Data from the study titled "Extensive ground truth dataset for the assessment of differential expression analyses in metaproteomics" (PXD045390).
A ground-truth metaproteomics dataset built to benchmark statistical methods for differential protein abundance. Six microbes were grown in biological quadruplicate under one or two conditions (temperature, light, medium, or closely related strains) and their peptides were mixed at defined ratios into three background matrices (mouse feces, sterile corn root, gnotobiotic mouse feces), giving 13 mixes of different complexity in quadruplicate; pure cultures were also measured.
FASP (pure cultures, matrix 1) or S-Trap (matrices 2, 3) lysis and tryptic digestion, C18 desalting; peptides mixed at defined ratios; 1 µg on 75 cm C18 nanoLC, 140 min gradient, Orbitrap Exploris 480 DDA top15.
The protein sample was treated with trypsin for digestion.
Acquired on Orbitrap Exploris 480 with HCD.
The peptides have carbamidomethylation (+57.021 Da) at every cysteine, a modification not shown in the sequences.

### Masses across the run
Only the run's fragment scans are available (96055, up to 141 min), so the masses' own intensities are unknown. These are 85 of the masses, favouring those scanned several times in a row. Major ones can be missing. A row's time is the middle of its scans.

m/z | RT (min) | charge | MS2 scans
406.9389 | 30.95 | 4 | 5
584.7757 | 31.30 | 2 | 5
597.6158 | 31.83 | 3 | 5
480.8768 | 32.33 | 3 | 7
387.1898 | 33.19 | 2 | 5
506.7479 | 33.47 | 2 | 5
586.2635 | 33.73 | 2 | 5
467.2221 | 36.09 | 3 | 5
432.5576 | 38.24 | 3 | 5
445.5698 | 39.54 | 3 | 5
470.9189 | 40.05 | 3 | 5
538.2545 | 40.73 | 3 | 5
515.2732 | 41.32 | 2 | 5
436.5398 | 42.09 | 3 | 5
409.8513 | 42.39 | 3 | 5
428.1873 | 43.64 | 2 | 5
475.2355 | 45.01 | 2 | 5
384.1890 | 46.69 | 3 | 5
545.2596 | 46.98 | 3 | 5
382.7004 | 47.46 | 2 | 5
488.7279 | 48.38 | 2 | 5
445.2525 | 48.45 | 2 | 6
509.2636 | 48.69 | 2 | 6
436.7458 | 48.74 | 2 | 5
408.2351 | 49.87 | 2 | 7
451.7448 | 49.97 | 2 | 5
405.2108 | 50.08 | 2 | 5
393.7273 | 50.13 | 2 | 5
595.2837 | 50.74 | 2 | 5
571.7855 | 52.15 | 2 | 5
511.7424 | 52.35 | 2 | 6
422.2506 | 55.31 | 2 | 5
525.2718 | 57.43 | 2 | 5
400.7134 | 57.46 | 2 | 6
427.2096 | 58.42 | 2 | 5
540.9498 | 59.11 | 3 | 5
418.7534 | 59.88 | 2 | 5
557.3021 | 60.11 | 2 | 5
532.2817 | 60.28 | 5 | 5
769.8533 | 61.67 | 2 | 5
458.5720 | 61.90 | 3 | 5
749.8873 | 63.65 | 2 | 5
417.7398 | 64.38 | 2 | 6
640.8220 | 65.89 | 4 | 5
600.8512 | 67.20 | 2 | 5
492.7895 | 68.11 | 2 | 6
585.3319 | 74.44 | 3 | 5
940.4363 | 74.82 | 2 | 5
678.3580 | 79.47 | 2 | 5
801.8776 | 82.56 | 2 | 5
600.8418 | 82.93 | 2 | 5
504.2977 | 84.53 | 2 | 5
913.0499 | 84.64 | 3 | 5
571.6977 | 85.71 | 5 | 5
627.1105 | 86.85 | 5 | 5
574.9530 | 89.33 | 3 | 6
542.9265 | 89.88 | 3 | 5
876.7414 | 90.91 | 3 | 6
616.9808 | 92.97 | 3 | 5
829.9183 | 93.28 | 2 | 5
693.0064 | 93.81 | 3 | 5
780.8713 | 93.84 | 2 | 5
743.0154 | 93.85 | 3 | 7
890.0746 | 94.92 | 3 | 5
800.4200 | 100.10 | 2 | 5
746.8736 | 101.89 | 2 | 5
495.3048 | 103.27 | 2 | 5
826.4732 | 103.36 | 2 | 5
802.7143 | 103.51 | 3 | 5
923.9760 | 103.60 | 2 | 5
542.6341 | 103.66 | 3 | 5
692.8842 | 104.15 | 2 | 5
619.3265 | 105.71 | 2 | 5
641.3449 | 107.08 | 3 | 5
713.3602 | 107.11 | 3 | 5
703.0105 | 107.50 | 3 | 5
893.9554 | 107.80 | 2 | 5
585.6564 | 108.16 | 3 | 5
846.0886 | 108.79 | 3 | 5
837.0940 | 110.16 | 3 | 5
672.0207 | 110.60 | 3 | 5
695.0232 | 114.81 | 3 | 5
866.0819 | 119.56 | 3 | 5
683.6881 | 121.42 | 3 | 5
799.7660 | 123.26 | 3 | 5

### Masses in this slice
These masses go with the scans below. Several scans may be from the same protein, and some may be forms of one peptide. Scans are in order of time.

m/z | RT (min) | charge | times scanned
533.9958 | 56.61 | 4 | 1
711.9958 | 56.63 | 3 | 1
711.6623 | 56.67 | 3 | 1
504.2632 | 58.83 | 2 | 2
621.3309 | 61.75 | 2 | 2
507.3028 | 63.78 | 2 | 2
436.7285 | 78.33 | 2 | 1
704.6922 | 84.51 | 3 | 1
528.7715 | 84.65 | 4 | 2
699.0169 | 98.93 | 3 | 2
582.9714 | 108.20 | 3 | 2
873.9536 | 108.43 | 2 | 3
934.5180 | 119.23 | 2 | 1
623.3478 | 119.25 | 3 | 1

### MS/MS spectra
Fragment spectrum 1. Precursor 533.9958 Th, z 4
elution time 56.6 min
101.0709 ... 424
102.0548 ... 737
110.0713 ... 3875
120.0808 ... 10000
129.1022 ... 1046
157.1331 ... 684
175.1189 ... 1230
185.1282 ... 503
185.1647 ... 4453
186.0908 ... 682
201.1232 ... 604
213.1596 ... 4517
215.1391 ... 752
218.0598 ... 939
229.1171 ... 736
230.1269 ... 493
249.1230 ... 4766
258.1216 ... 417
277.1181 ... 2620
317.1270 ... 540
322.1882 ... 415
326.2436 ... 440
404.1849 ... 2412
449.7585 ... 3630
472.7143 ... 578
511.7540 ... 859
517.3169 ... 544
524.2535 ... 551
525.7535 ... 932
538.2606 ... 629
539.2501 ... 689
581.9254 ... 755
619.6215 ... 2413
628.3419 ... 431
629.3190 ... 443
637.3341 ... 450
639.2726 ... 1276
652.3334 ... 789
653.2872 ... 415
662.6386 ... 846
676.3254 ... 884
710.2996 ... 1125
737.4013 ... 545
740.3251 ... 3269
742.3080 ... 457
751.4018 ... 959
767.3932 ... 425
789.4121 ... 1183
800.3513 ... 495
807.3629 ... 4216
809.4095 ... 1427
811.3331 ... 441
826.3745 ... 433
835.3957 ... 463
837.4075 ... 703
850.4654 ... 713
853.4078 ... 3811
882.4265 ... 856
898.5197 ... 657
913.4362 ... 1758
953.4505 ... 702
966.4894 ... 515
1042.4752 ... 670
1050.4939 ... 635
Sequence: FELADRSPASDHPGDAYER, 99%
Protein: 3-oxoacyl-[acyl-carrier-protein] synthase (fabF1, Q1MFH0, Rhizobium johnstonii)
Peak annotations:
m/z 102.0548: imm. E
m/z 110.0713: imm. H
m/z 120.0808: imm. F
m/z 157.1331: int. LA-CO
m/z 175.1189: y1
m/z 185.1282: int. LA
m/z 249.1230: a2
m/z 277.1181: b2
m/z 404.1849: y7^2
m/z 472.7143: y8^2
m/z 538.2606: y4
m/z 581.9254: y16^3
m/z 619.6215: y17^3
m/z 653.2872: y5
m/z 662.6386: y18^3
m/z 807.3629: y7
Likely interfering peptide: VLLTDTTM(+15.99)R (2+), giving b2 213.1596, b3 326.2436, y5 639.2726, y6 740.3251, y7 853.4078, y8 966.4894

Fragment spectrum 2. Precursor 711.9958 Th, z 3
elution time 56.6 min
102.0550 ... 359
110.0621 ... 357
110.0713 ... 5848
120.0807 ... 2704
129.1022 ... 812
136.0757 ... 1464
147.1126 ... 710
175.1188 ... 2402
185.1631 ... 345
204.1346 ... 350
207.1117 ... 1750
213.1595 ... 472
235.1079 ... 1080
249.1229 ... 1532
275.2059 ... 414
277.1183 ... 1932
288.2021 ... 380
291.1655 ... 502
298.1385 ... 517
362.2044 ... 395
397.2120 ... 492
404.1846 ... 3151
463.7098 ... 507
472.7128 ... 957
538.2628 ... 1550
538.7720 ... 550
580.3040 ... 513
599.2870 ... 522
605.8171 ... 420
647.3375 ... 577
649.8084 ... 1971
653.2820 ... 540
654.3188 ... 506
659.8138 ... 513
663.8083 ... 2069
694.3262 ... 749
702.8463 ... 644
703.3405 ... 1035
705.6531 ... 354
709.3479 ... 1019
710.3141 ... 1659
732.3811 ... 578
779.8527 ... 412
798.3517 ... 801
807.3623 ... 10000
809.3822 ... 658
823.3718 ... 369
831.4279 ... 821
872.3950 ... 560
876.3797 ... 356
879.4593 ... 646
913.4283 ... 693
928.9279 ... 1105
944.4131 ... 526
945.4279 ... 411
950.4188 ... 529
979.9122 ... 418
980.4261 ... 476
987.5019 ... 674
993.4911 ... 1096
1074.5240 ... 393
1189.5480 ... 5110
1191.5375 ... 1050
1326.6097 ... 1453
Sequence: FELADRSPASDHPGDAYER with an M+1 precursor, 99%
Protein: 3-oxoacyl-[acyl-carrier-protein] synthase (fabF1, Q1MFH0, Rhizobium johnstonii)
Peak annotations:
m/z 102.0550: imm. E
m/z 110.0713: imm. H
m/z 120.0807: imm. F
m/z 136.0757: imm. Y
m/z 175.1188: y1
m/z 207.1117: int. AY-CO
m/z 235.1079: int. AY
m/z 249.1229: a2
m/z 277.1183: b2
m/z 362.2044: a3
m/z 404.1846: y7^2
m/z 463.7098: y8-H2O^2
m/z 472.7128: y8^2
m/z 538.2628: y4
m/z 653.2820: y5
m/z 663.8083: b12^2
m/z 703.3405: b13-H2O^2
m/z 705.6531: precursor-H2O^3
m/z 710.3141: y6
m/z 798.3517: b15^2
m/z 807.3623: y7
m/z 872.3950: y16^2
m/z 928.9279: y17^2
m/z 944.4131: y8
m/z 979.9122: b18^2
m/z 987.5019: b9
m/z 1074.5240: b10
m/z 1189.5480: b11
m/z 1326.6097: b12

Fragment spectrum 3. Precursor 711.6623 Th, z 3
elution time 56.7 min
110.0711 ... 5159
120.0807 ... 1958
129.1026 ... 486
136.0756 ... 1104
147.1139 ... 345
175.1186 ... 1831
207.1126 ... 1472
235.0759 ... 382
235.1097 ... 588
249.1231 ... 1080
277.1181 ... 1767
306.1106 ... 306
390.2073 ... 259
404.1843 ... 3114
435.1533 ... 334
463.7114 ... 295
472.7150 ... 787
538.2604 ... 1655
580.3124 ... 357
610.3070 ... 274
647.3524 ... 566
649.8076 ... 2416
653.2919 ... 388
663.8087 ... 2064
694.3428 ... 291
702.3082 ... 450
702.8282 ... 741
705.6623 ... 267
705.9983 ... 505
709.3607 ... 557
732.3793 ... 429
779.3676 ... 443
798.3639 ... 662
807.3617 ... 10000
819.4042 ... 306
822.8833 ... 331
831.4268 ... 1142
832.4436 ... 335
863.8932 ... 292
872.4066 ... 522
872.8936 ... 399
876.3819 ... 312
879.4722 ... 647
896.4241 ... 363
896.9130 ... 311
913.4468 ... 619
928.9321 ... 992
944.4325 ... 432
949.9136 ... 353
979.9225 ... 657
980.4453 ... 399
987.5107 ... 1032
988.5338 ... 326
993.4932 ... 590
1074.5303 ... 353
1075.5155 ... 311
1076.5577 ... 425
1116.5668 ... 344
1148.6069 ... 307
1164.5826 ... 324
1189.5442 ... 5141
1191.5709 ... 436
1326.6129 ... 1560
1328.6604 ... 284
The same neutral mass as scan 1, at another charge and at about the same time. The peaks in common include scan 1's b2, y1, y4, y5, y7, y7^2 and y8^2.
Sequence: FELADRSPASDHPGDAYER, 99%
Protein: 3-oxoacyl-[acyl-carrier-protein] synthase (fabF1, Q1MFH0, Rhizobium johnstonii)
Peak annotations:
m/z 110.0711: imm. H
m/z 120.0807: imm. F
m/z 136.0756: imm. Y
m/z 175.1186: y1
m/z 207.1126: int. AY-CO
m/z 235.1097: int. AY
m/z 249.1231: a2
m/z 277.1181: b2
m/z 390.2073: b3
m/z 404.1843: y7^2
m/z 463.7114: y8-H2O^2
m/z 472.7150: y8^2
m/z 538.2604: y4
m/z 653.2919: y5
m/z 663.8087: b12^2
m/z 705.6623: precursor-H2O^3
m/z 705.9983: precursor-H2O^3 isotope
m/z 732.3793: b6
m/z 779.3676: y14^2
m/z 798.3639: b15^2
m/z 807.3617: y7
m/z 819.4042: b7
m/z 928.9321: y17^2
m/z 944.4325: y8
m/z 979.9225: b18^2
m/z 1074.5303: b10
m/z 1189.5442: b11
m/z 1326.6129: b12

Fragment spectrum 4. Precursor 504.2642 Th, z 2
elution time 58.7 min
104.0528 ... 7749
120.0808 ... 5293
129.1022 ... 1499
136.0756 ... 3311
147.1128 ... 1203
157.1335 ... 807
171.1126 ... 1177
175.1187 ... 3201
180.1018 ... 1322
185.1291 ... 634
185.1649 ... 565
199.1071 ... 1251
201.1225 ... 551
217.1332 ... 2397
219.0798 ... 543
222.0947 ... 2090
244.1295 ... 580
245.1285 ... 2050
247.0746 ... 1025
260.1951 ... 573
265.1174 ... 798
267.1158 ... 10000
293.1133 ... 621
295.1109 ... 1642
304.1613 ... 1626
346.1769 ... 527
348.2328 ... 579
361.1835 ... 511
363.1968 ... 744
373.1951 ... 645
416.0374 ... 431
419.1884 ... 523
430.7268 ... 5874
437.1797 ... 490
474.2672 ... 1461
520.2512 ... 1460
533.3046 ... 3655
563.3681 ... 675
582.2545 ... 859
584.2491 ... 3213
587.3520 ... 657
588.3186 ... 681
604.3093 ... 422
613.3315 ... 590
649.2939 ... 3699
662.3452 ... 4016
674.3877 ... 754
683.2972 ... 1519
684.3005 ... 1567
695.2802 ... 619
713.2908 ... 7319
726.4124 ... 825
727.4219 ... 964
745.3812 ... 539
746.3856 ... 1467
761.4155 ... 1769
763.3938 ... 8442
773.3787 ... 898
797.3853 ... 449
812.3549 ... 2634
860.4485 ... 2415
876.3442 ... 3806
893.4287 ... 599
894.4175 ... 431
Sequence: FPTEGLSTR, 99%
Protein: 3-oxoacyl-[acyl-carrier-protein] synthase (fabF1, Q1MFH0, Rhizobium johnstonii)
Peak annotations:
m/z 120.0808: imm. F
m/z 175.1187: y1
m/z 217.1332: a2
m/z 245.1285: b2
m/z 346.1769: b3
m/z 363.1968: y3
m/z 373.1951: y7-H2O^2
m/z 430.7268: y8^2
m/z 533.3046: y5
m/z 662.3452: y6
m/z 745.3812: y7-H2O
m/z 763.3938: y7
m/z 860.4485: y8

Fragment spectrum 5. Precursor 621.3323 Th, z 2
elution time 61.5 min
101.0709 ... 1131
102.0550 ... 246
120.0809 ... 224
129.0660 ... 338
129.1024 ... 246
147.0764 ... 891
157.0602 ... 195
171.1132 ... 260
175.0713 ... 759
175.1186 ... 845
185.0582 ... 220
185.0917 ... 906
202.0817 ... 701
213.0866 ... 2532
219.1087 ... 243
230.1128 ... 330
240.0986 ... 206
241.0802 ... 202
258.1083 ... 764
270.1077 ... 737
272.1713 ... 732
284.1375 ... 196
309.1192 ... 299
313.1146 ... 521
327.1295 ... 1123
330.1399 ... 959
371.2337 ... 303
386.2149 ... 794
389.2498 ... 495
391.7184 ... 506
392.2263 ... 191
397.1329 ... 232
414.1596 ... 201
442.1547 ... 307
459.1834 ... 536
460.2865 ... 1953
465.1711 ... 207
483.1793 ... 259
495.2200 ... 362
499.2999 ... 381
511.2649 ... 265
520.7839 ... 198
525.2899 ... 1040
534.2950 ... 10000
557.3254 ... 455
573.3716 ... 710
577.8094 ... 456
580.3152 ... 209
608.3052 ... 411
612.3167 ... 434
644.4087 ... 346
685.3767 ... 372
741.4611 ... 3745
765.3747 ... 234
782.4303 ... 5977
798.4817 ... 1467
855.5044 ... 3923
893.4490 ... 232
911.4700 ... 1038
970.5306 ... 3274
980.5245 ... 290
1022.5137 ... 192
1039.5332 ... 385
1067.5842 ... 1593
Sequence: SSPDGGPAIATIR, 90%
Protein: 3-oxoacyl-[acyl-carrier-protein] synthase (fabF1, Q1MFH0, Rhizobium johnstonii)
Peak annotations:
m/z 147.0764: a2
m/z 157.0602: b2-H2O
m/z 175.0713: b2
m/z 175.1186: y1
m/z 185.0917: int. SP
m/z 213.0866: int. PD
m/z 270.1077: int. PDG
m/z 327.1295: int. PDGG
m/z 371.2337: y7^2
m/z 389.2498: y3
m/z 460.2865: y4
m/z 483.1793: b6-H2O
m/z 495.2200: int. PDGGPA
m/z 525.2899: y11-H2O^2
m/z 534.2950: y11^2
m/z 573.3716: y5
m/z 577.8094: y12^2
m/z 612.3167: precursor-H2O^2
m/z 644.4087: y6
m/z 741.4611: y7
m/z 798.4817: y8
m/z 855.5044: y9
m/z 970.5306: y10
m/z 1067.5842: y11

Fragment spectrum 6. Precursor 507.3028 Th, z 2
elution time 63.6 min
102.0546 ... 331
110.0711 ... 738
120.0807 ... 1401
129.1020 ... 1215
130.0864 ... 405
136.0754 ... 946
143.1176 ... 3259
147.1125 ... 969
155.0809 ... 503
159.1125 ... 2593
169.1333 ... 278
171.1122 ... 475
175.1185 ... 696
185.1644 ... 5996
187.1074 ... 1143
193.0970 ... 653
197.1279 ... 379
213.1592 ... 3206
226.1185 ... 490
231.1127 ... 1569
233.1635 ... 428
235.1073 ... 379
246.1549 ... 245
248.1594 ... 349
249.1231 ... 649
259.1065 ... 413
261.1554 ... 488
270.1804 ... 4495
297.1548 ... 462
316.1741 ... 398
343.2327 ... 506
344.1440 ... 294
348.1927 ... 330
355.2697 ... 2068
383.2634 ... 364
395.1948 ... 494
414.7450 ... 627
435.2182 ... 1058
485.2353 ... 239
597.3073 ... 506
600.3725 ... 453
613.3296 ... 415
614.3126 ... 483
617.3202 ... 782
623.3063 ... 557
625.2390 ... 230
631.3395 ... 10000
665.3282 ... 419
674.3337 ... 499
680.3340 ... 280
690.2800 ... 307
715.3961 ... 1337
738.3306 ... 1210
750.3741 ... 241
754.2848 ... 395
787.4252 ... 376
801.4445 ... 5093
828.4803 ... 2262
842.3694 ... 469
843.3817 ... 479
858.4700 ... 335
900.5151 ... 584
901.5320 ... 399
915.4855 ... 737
Sequence: LVGIPVSSNK, 50%; IVGIPVSSNK, 50%
Leucine and isoleucine cannot be told apart here.
Protein: 3-oxoacyl-[acyl-carrier-protein] synthase (fabF1, Q1MFH0, Rhizobium johnstonii)
Peak annotations under the best match:
m/z 129.1020: y1-H2O
m/z 130.0864: y1-NH3
m/z 143.1176: int. GI-CO
m/z 147.1125: y1
m/z 159.1125: int. VS-CO
m/z 169.1333: int. PV-CO
m/z 171.1122: int. GI
m/z 185.1644: a2
m/z 187.1074: int. VS
m/z 197.1279: int. PV
m/z 213.1592: b2
m/z 261.1554: y2
m/z 270.1804: b3
m/z 316.1741: y6^2
m/z 355.2697: a4
m/z 383.2634: b4
m/z 435.2182: y4
m/z 485.2353: int. PVSSN
m/z 613.3296: y6-H2O
m/z 614.3126: y6-NH3
m/z 631.3395: y6
m/z 801.4445: y8
m/z 900.5151: y9

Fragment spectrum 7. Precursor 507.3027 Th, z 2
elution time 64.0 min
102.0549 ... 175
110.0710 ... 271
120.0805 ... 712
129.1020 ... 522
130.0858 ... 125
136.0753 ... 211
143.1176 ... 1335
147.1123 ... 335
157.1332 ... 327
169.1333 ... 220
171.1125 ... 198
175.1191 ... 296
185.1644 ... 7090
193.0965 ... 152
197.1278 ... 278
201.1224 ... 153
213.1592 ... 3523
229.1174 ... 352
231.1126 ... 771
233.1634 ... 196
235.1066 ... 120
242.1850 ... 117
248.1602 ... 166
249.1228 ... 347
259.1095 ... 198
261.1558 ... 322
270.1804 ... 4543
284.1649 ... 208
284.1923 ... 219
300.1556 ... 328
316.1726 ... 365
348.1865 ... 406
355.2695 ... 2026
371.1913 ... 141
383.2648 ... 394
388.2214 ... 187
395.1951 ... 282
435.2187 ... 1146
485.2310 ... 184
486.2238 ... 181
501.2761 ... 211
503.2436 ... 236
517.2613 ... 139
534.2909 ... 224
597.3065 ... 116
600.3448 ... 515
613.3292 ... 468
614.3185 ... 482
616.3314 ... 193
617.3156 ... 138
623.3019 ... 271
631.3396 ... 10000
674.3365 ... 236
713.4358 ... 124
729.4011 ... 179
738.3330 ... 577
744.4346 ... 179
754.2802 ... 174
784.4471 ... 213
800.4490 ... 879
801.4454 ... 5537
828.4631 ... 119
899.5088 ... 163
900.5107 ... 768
Sequence: LVGIPVSSNK, 50%; IVGIPVSSNK, 50%
Leucine and isoleucine cannot be told apart here.
Protein: 3-oxoacyl-[acyl-carrier-protein] synthase (fabF1, Q1MFH0, Rhizobium johnstonii)
Peak annotations under the best match:
m/z 129.1020: y1-H2O
m/z 130.0858: y1-NH3
m/z 143.1176: int. GI-CO
m/z 147.1123: y1
m/z 169.1333: int. PV-CO
m/z 171.1125: int. GI
m/z 185.1644: a2
m/z 197.1278: int. PV
m/z 213.1592: b2
m/z 242.1850: a3
m/z 261.1558: y2
m/z 270.1804: b3
m/z 316.1726: y6^2
m/z 348.1865: y3
m/z 355.2695: a4
m/z 371.1913: int. PVSS
m/z 383.2648: b4
m/z 435.2187: y4
m/z 485.2310: int. PVSSN
m/z 517.2613: y5-NH3
m/z 534.2909: y5
m/z 613.3292: y6-H2O
m/z 614.3185: y6-NH3
m/z 631.3396: y6
m/z 801.4454: y8
m/z 900.5107: y9

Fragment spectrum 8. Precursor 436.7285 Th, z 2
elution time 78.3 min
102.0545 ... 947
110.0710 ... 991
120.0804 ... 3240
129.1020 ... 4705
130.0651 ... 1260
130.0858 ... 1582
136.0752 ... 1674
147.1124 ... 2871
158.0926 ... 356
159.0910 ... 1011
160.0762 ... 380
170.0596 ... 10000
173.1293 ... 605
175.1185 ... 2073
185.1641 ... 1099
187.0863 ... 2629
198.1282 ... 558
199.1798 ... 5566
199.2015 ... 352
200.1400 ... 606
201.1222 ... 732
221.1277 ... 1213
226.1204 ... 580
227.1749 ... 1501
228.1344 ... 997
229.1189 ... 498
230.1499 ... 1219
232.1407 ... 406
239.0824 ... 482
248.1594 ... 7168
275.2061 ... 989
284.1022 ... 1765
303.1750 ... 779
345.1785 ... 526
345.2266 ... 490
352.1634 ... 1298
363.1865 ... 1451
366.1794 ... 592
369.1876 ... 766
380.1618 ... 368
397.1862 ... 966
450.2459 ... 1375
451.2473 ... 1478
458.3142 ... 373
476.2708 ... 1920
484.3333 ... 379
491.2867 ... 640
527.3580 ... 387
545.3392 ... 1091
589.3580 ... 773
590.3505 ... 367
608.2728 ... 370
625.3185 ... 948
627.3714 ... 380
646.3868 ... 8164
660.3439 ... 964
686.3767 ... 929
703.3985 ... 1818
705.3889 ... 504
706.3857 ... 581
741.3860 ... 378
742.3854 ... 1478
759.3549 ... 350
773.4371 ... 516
Sequence: none found

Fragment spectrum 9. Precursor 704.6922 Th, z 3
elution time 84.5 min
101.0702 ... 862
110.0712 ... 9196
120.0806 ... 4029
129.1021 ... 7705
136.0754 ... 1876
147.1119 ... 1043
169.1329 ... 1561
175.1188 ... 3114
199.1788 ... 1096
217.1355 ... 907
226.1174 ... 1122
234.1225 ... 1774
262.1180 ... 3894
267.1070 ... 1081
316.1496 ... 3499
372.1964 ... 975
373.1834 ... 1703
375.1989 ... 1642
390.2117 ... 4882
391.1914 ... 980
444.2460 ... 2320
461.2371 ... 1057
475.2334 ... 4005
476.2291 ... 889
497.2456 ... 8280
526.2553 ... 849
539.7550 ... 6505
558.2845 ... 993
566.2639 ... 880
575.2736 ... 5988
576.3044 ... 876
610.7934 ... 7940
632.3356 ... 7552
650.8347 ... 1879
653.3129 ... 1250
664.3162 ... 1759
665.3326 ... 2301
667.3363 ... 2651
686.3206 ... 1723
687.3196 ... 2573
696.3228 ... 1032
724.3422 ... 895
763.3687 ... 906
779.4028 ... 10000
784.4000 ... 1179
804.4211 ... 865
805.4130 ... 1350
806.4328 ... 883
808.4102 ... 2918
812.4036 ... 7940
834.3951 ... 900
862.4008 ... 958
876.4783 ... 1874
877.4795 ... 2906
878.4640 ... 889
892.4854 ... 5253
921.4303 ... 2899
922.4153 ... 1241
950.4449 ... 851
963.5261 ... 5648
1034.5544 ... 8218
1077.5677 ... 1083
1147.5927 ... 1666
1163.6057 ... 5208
Sequence: QRPDPAFHEAALFGAISER, 99%
Protein: 3-oxoacyl-[acyl-carrier-protein] synthase (fabF1, Q1MFH0, Rhizobium johnstonii)
Peak annotations:
m/z 101.0702: a1
m/z 110.0712: imm. H
m/z 120.0806: imm. F
m/z 175.1188: y1
m/z 267.1070: int. HE
m/z 373.1834: y3-H2O
m/z 391.1914: y3
m/z 475.2334: b8^2
m/z 497.2456: b4
m/z 539.7550: b9^2
m/z 558.2845: y5-NH3
m/z 566.2639: b10-H2O^2
m/z 575.2736: b10^2
m/z 610.7934: b11^2
m/z 632.3356: y6
m/z 650.8347: y12^2
m/z 665.3326: b6
m/z 667.3363: b12^2
m/z 779.4028: y7
m/z 808.4102: y15^2
m/z 812.4036: b7
m/z 892.4854: y8
m/z 963.5261: y9
m/z 1034.5544: y10
m/z 1163.6057: y11

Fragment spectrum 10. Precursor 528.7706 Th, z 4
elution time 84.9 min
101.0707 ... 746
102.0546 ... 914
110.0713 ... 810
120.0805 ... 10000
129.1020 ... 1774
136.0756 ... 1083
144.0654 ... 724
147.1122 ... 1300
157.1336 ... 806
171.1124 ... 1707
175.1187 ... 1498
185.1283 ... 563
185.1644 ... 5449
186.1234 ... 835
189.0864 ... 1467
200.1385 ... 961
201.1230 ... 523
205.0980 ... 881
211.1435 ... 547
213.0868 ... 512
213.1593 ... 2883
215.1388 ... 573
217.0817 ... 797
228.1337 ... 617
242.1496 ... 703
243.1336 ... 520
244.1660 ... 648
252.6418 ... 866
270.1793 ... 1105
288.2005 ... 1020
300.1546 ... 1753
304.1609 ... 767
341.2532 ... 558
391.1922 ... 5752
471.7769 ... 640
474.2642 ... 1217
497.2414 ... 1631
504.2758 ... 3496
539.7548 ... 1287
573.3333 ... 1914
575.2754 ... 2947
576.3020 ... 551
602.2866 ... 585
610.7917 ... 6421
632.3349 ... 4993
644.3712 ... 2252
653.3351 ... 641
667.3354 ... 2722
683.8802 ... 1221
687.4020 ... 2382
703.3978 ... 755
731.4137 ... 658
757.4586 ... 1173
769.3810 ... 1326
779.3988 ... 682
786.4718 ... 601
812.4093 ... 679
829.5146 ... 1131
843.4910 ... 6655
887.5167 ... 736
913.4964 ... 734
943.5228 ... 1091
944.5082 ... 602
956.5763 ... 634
The same neutral mass as scan 9, at another charge and at about the same time. Shared peaks include scan 9's b9^2, b10^2, b11^2, b12^2, y1, y3, y6 and y7.
Sequence: QRPDPAFHEAALFGAISER, 99%
Protein: 3-oxoacyl-[acyl-carrier-protein] synthase (fabF1, Q1MFH0, Rhizobium johnstonii)
Peak annotations:
m/z 101.0707: a1
m/z 102.0546: imm. E
m/z 110.0713: imm. H
m/z 120.0805: imm. F
m/z 157.1336: int. AL-CO
m/z 175.1187: y1
m/z 185.1283: int. AL
m/z 189.0864: int. SE-CO
m/z 201.1230: int. IS
m/z 205.0980: int. FG
m/z 213.0868: int. PD
m/z 217.0817: int. SE
m/z 242.1496: int. GAI
m/z 252.6418: y4^2
m/z 304.1609: y2
m/z 391.1922: y3
m/z 497.2414: b4
m/z 504.2758: y4
m/z 539.7548: b9^2
m/z 575.2754: b10^2
m/z 610.7917: b11^2
m/z 632.3349: y6
m/z 667.3354: b12^2
m/z 769.3810: b14^2
m/z 779.3988: y7
m/z 812.4093: b7
Likely interfering peptide: LGELAVADLR (2+), giving b2 171.1124, y2 288.2005, b3 300.1546, y4 474.2642, y5 573.3333, y6 644.3712, y7 757.4586, y9 943.5228

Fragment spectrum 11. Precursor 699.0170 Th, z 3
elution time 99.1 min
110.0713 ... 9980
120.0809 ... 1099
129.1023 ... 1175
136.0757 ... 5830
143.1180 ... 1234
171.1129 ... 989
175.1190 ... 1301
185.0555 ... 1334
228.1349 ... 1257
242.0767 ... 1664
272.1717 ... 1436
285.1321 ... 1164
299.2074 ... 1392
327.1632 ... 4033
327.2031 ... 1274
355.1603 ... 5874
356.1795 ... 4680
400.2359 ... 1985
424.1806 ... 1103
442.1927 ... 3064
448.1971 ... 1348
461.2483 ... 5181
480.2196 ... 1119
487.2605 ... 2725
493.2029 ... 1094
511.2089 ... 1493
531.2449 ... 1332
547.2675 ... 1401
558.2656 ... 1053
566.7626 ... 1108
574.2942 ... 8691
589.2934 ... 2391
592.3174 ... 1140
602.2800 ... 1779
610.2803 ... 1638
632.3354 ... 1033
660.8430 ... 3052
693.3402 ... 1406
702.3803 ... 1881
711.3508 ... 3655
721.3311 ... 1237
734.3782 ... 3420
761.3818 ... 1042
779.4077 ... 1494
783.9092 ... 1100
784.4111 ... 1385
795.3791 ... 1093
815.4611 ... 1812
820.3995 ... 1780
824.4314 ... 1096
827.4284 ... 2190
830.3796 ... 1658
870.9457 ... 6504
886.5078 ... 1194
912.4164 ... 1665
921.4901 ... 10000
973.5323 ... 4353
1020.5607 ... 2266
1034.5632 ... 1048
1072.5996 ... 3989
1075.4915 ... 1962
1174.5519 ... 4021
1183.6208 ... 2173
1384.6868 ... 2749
Compared with scan 10, this peptide measures about 17.02 Da lighter. Shared peaks include that scan's y1, y6 and y7. Shifted by that mass, divided by the ion's charge: that scan's b4 to 480.2196, b7 to 795.3791, b9^2 to 531.2449, b10^2 to 566.7626, b11^2 to 602.2800.
Sequence: (-17.03)-QRPDPAFHEAALFGAISER, 90%
Protein: 3-oxoacyl-[acyl-carrier-protein] synthase (fabF1, Q1MFH0, Rhizobium johnstonii)
Peak annotations:
m/z 110.0713: imm. H
m/z 120.0809: imm. F
m/z 175.1190: y1
m/z 480.2196: b4
m/z 531.2449: b9^2
m/z 566.7626: b10^2
m/z 602.2800: b11^2
m/z 632.3354: y6
m/z 693.3402: precursor-NH3^3
m/z 779.4077: y7
m/z 795.3791: b7
m/z 1034.5632: y10
Likely interfering peptide: AVGVVSALLSPETR (2+), giving b2 171.1129, b3 228.1349, b4 327.2031, y5 589.2934, y6 702.3803, y7 815.4611, y9 973.5323, y10 1072.5996

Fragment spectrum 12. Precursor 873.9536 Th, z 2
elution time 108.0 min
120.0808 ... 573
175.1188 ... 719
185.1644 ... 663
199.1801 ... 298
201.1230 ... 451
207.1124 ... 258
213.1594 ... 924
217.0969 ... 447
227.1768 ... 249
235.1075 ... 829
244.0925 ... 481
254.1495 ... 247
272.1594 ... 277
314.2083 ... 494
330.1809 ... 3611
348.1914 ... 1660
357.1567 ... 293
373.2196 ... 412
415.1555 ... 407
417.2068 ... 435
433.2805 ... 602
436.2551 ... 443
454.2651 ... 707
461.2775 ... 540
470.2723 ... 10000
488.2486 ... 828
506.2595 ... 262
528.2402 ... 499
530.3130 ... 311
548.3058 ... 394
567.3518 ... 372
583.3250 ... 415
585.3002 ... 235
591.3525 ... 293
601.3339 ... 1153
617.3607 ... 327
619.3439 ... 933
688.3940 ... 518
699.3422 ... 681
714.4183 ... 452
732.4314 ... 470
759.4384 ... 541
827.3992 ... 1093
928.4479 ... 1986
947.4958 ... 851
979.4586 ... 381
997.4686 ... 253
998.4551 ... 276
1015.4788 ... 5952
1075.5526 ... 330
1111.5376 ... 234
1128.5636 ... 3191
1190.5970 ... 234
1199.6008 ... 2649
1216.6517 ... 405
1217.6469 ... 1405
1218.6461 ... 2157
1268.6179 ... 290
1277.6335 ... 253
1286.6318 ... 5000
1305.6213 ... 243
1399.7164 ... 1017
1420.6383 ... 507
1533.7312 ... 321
Sequence: FSLLSALSTQNDPPTR, 99%
Protein: 3-oxoacyl-[acyl-carrier-protein] synthase (fabF1, Q1MFH0, Rhizobium johnstonii)
Peak annotations:
m/z 120.0808: imm. F
m/z 175.1188: y1
m/z 199.1801: int. LL-CO
m/z 201.1230: int. SL
m/z 207.1124: a2
m/z 217.0969: b2-H2O
m/z 227.1768: int. LL
m/z 235.1075: b2
m/z 254.1495: int. LSA-H2O
m/z 272.1594: int. LSA
m/z 314.2083: int. SLL
m/z 330.1809: b3-H2O
m/z 348.1914: b3
m/z 373.2196: y3
m/z 433.2805: a4
m/z 461.2775: b4
m/z 470.2723: y4
m/z 548.3058: b5
m/z 585.3002: y5
m/z 591.3525: a6
m/z 601.3339: b6-H2O
m/z 619.3439: b6
m/z 699.3422: y6
m/z 714.4183: b7-H2O
m/z 732.4314: b7
m/z 827.3992: y7
m/z 928.4479: y8
m/z 997.4686: y9-H2O
m/z 998.4551: y9-NH3
m/z 1015.4788: y9
m/z 1111.5376: y10-NH3
m/z 1128.5636: y10
m/z 1199.6008: y11
m/z 1268.6179: y12-H2O
m/z 1277.6335: b12
m/z 1286.6318: y12
m/z 1399.7164: y13

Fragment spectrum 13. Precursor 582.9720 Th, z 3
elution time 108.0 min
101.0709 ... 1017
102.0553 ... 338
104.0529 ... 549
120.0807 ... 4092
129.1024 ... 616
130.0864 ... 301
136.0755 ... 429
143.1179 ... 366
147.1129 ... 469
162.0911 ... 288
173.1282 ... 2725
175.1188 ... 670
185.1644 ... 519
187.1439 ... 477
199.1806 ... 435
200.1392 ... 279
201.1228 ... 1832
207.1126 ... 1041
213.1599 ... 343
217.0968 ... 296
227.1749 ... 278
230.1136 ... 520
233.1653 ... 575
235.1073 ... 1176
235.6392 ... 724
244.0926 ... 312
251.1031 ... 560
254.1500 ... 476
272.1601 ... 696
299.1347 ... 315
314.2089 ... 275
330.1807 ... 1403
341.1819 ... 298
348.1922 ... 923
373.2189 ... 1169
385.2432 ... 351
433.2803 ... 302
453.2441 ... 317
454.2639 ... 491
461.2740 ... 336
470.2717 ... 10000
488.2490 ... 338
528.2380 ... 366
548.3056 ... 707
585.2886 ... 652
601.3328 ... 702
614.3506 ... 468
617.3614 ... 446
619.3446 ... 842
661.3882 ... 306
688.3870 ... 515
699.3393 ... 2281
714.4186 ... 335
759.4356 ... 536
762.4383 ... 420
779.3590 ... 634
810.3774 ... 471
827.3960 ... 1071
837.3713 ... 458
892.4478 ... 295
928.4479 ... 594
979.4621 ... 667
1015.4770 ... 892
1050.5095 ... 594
Same neutral mass as scan 12, at another charge and at about the same time. Shared peaks include scan 12's b6, y1, y3, y4, y6, y7, y8 and y9.
Sequence: FSLLSALSTQNDPPTR, 99%
Protein: 3-oxoacyl-[acyl-carrier-protein] synthase (fabF1, Q1MFH0, Rhizobium johnstonii)
Peak annotations:
m/z 101.0709: imm. Q
m/z 120.0807: imm. F
m/z 173.1282: int. SL-CO
m/z 175.1188: y1
m/z 199.1806: int. LL-CO
m/z 201.1228: int. SL
m/z 207.1126: a2
m/z 217.0968: b2-H2O
m/z 227.1749: int. LL
m/z 230.1136: int. TQ
m/z 235.1073: b2
m/z 235.6392: y4^2
m/z 254.1500: int. LSA-H2O
m/z 272.1601: int. LSA
m/z 314.2089: int. SLL
m/z 330.1807: b3-H2O
m/z 348.1922: b3
m/z 373.2189: y3
m/z 385.2432: int. LLSA
m/z 433.2803: a4
m/z 453.2441: y4-NH3
m/z 461.2740: b4
m/z 470.2717: y4
m/z 548.3056: b5
m/z 601.3328: b6-H2O
m/z 619.3446: b6
m/z 699.3393: y6
m/z 714.4186: b7-H2O
m/z 810.3774: y7-NH3
m/z 827.3960: y7
m/z 928.4479: y8
m/z 1015.4770: y9

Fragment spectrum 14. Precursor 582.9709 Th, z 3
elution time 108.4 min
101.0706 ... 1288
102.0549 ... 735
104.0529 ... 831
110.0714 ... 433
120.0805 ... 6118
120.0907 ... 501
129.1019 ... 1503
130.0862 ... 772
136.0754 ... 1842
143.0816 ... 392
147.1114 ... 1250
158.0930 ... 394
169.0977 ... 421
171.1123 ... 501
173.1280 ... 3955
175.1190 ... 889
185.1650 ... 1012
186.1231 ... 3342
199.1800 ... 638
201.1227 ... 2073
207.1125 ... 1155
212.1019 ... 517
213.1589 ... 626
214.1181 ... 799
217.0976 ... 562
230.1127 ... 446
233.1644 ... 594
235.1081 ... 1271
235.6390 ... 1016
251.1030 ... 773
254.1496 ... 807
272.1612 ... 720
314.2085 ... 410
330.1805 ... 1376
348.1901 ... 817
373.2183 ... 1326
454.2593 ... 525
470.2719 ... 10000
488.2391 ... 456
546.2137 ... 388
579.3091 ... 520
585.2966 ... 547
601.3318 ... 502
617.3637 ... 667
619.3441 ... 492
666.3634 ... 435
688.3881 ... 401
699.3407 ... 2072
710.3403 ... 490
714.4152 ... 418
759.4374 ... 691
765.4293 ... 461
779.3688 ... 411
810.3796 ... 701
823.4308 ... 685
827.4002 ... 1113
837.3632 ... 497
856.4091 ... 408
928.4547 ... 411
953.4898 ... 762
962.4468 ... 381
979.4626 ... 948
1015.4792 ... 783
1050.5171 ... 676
Same neutral mass as scan 12, at another charge and at about the same time. The peaks in common include scan 12's y1, y3, y4, y5, y6, y7, y8 and y9.
Sequence: FSLLSALSTQNDPPTR, 99%
Protein: 3-oxoacyl-[acyl-carrier-protein] synthase (fabF1, Q1MFH0, Rhizobium johnstonii)
Peak annotations:
m/z 101.0706: imm. Q
m/z 120.0805: imm. F
m/z 158.0930: y1-NH3
m/z 173.1280: int. SL-CO
m/z 175.1190: y1
m/z 201.1227: int. SL
m/z 207.1125: a2
m/z 212.1019: int. TQ-H2O
m/z 217.0976: b2-H2O
m/z 230.1127: int. TQ
m/z 235.1081: b2
m/z 235.6390: y4^2
m/z 254.1496: int. LSA-H2O
m/z 272.1612: int. LSA
m/z 314.2085: int. SLL
m/z 330.1805: b3-H2O
m/z 348.1901: b3
m/z 373.2183: y3
m/z 470.2719: y4
m/z 585.2966: y5
m/z 601.3318: b6-H2O
m/z 619.3441: b6
m/z 699.3407: y6
m/z 714.4152: b7-H2O
m/z 810.3796: y7-NH3
m/z 827.4002: y7
m/z 928.4547: y8
m/z 1015.4792: y9

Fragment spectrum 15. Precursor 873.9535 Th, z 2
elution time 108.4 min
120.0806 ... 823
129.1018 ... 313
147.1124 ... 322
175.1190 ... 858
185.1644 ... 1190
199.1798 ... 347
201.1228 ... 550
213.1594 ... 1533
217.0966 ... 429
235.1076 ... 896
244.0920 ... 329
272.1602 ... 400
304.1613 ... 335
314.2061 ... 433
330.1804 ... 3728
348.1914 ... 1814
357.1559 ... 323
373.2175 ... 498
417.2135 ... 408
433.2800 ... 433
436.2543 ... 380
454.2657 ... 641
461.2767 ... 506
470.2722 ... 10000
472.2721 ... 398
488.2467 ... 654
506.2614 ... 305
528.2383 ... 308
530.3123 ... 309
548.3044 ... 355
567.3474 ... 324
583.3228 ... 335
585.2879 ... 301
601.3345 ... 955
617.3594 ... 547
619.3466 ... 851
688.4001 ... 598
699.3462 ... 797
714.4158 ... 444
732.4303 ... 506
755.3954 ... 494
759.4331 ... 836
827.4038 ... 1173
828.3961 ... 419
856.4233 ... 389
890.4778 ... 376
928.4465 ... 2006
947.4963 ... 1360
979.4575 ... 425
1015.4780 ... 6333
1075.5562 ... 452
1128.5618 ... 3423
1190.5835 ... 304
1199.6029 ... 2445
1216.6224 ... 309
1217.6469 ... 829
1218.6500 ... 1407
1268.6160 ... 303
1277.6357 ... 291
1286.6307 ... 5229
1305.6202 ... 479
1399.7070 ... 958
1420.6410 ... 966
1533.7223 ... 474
The same precursor as scan 12 and at about the same time. Recurring here: that scan's y6, y7, y8, y9, y10, y11, y12 and y13.
Sequence: FSLLSALSTQNDPPTR, 99%
Protein: 3-oxoacyl-[acyl-carrier-protein] synthase (fabF1, Q1MFH0, Rhizobium johnstonii)
Peak annotations:
m/z 120.0806: imm. F
m/z 175.1190: y1
m/z 201.1228: int. SL
m/z 217.0966: b2-H2O
m/z 235.1076: b2
m/z 272.1602: int. LSA
m/z 314.2061: int. SLL
m/z 330.1804: b3-H2O
m/z 348.1914: b3
m/z 373.2175: y3
m/z 433.2800: a4
m/z 461.2767: b4
m/z 470.2722: y4
m/z 548.3044: b5
m/z 601.3345: b6-H2O
m/z 619.3466: b6
m/z 699.3462: y6
m/z 714.4158: b7-H2O
m/z 732.4303: b7
m/z 827.4038: y7
m/z 928.4465: y8
m/z 1015.4780: y9
m/z 1128.5618: y10
m/z 1199.6029: y11
m/z 1268.6160: y12-H2O
m/z 1277.6357: b12
m/z 1286.6307: y12
m/z 1399.7070: y13

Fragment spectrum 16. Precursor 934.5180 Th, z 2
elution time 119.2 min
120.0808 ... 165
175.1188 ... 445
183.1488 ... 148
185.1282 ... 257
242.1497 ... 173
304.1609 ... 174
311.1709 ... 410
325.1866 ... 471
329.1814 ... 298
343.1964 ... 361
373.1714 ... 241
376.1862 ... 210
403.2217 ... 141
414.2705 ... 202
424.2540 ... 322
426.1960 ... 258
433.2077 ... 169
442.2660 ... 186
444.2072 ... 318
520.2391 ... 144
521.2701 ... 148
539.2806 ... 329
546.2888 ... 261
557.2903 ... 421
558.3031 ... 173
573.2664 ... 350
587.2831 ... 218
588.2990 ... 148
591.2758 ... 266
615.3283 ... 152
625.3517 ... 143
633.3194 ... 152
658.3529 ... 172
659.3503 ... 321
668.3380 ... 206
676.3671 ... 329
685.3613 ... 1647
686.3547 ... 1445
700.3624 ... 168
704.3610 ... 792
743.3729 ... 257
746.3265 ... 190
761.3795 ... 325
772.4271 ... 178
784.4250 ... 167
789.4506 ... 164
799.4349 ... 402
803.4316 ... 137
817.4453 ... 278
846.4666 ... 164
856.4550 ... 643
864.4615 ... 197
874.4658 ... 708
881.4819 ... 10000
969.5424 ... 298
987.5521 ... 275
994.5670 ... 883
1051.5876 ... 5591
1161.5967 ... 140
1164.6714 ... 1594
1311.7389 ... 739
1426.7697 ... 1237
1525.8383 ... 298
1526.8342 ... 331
Sequence: IAGTVDFIGIPVPNAVER, 99%
Protein: 3-oxoacyl-[acyl-carrier-protein] synthase (fabF1, Q1MFH0, Rhizobium johnstonii)
Peak annotations:
m/z 120.0808: imm. F
m/z 175.1188: y1
m/z 185.1282: b2
m/z 242.1497: b3
m/z 304.1609: y2
m/z 311.1709: int. VPN
m/z 325.1866: b4-H2O
m/z 329.1814: int. AGTV
m/z 343.1964: b4
m/z 373.1714: int. GTVD
m/z 376.1862: int. DFI
m/z 414.2705: a5
m/z 424.2540: b5-H2O
m/z 433.2077: int. DFIG
m/z 442.2660: b5
m/z 539.2806: b6-H2O
m/z 557.2903: b6
m/z 668.3380: y6-NH3
m/z 676.3671: a7
m/z 685.3613: y6
m/z 686.3547: b7-H2O
m/z 704.3610: b7
m/z 784.4250: y7
m/z 789.4506: a8
m/z 799.4349: b8-H2O
m/z 817.4453: b8
m/z 846.4666: a9
m/z 856.4550: b9-H2O
m/z 864.4615: y8-NH3
m/z 874.4658: b9
m/z 881.4819: y8
m/z 969.5424: b10-H2O
m/z 987.5521: b10
m/z 994.5670: y9
m/z 1051.5876: y10
m/z 1164.6714: y11
m/z 1311.7389: y12
m/z 1426.7697: y13
m/z 1525.8383: y14
m/z 1526.8342: y14 isotope

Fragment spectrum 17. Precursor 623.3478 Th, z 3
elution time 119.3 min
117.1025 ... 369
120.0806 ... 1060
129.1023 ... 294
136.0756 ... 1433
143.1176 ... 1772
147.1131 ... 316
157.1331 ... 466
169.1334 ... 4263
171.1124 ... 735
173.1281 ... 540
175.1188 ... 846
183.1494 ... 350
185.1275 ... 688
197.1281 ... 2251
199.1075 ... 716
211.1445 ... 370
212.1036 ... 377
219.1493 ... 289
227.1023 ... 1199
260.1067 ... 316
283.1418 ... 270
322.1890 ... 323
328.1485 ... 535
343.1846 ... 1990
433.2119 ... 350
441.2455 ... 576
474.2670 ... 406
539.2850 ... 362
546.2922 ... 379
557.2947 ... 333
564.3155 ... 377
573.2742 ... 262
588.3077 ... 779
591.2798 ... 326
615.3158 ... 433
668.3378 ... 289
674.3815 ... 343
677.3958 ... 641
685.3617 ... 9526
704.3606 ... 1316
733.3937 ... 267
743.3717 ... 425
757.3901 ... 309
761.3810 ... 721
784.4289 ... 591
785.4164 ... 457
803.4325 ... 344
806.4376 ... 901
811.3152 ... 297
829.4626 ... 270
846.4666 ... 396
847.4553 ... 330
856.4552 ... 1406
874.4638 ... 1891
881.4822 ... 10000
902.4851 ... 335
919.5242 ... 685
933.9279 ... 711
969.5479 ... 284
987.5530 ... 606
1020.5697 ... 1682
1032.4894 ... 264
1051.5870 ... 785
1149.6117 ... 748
Same neutral mass as scan 16, in a different charge state and at about the same time. The peaks in common include scan 16's b7, b9, b10, y1, y6, y7, y8 and y10.
Sequence: IAGTVDFIGIPVPNAVER, 99%
Protein: 3-oxoacyl-[acyl-carrier-protein] synthase (fabF1, Q1MFH0, Rhizobium johnstonii)
Peak annotations:
m/z 120.0806: imm. F
m/z 143.1176: int. IG-CO
m/z 157.1331: a2
m/z 169.1334: int. PV-CO
m/z 171.1124: int. IG
m/z 175.1188: y1
m/z 183.1494: int. IP-CO
m/z 185.1275: b2
m/z 197.1281: int. PV
m/z 211.1445: int. IP
m/z 212.1036: int. PN
m/z 283.1418: int. PNA
m/z 343.1846: y6^2
m/z 441.2455: y8^2
m/z 474.2670: y4
m/z 539.2850: b6-H2O
m/z 557.2947: b6
m/z 588.3077: y5
m/z 668.3378: y6-NH3
m/z 685.3617: y6
m/z 704.3606: b7
m/z 784.4289: y7
m/z 846.4666: a9
m/z 856.4552: b9-H2O
m/z 874.4638: b9
m/z 881.4822: y8
m/z 969.5479: b10-H2O
m/z 987.5530: b10
m/z 1051.5870: y10

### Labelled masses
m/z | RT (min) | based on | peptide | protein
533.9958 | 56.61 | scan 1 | FELADRSPASDHPGDAYER | fabF1
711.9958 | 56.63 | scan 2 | FELADRSPASDHPGDAYER with an M+1 precursor | fabF1
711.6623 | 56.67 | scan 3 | FELADRSPASDHPGDAYER | fabF1
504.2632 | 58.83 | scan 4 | FPTEGLSTR | fabF1
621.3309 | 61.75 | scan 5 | SSPDGGPAIATIR | fabF1
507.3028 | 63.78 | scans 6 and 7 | LVGIPVSSNK (I or L uncertain) | fabF1
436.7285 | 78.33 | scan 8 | unassigned | -
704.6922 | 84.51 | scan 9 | QRPDPAFHEAALFGAISER | fabF1
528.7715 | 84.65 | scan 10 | QRPDPAFHEAALFGAISER | fabF1
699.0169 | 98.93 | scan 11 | (-17.03)-QRPDPAFHEAALFGAISER | fabF1
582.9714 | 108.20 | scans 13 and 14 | FSLLSALSTQNDPPTR | fabF1
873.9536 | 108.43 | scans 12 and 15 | FSLLSALSTQNDPPTR | fabF1
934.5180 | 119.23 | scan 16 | IAGTVDFIGIPVPNAVER | fabF1
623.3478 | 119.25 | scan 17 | IAGTVDFIGIPVPNAVER | fabF1

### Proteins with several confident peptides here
- Scans 1, 2, 3, 4, 5, 6, 7, 9, 10, 11, 12, 13, 14, 15, 16 and 17: 7 peptides of 3-oxoacyl-[acyl-carrier-protein] synthase (fabF1, Q1MFH0, Rhizobium johnstonii). These scans cover residues 50-76, 117-135, 142-160, 217-232, 287-299 and 341-350 of its 428 residues.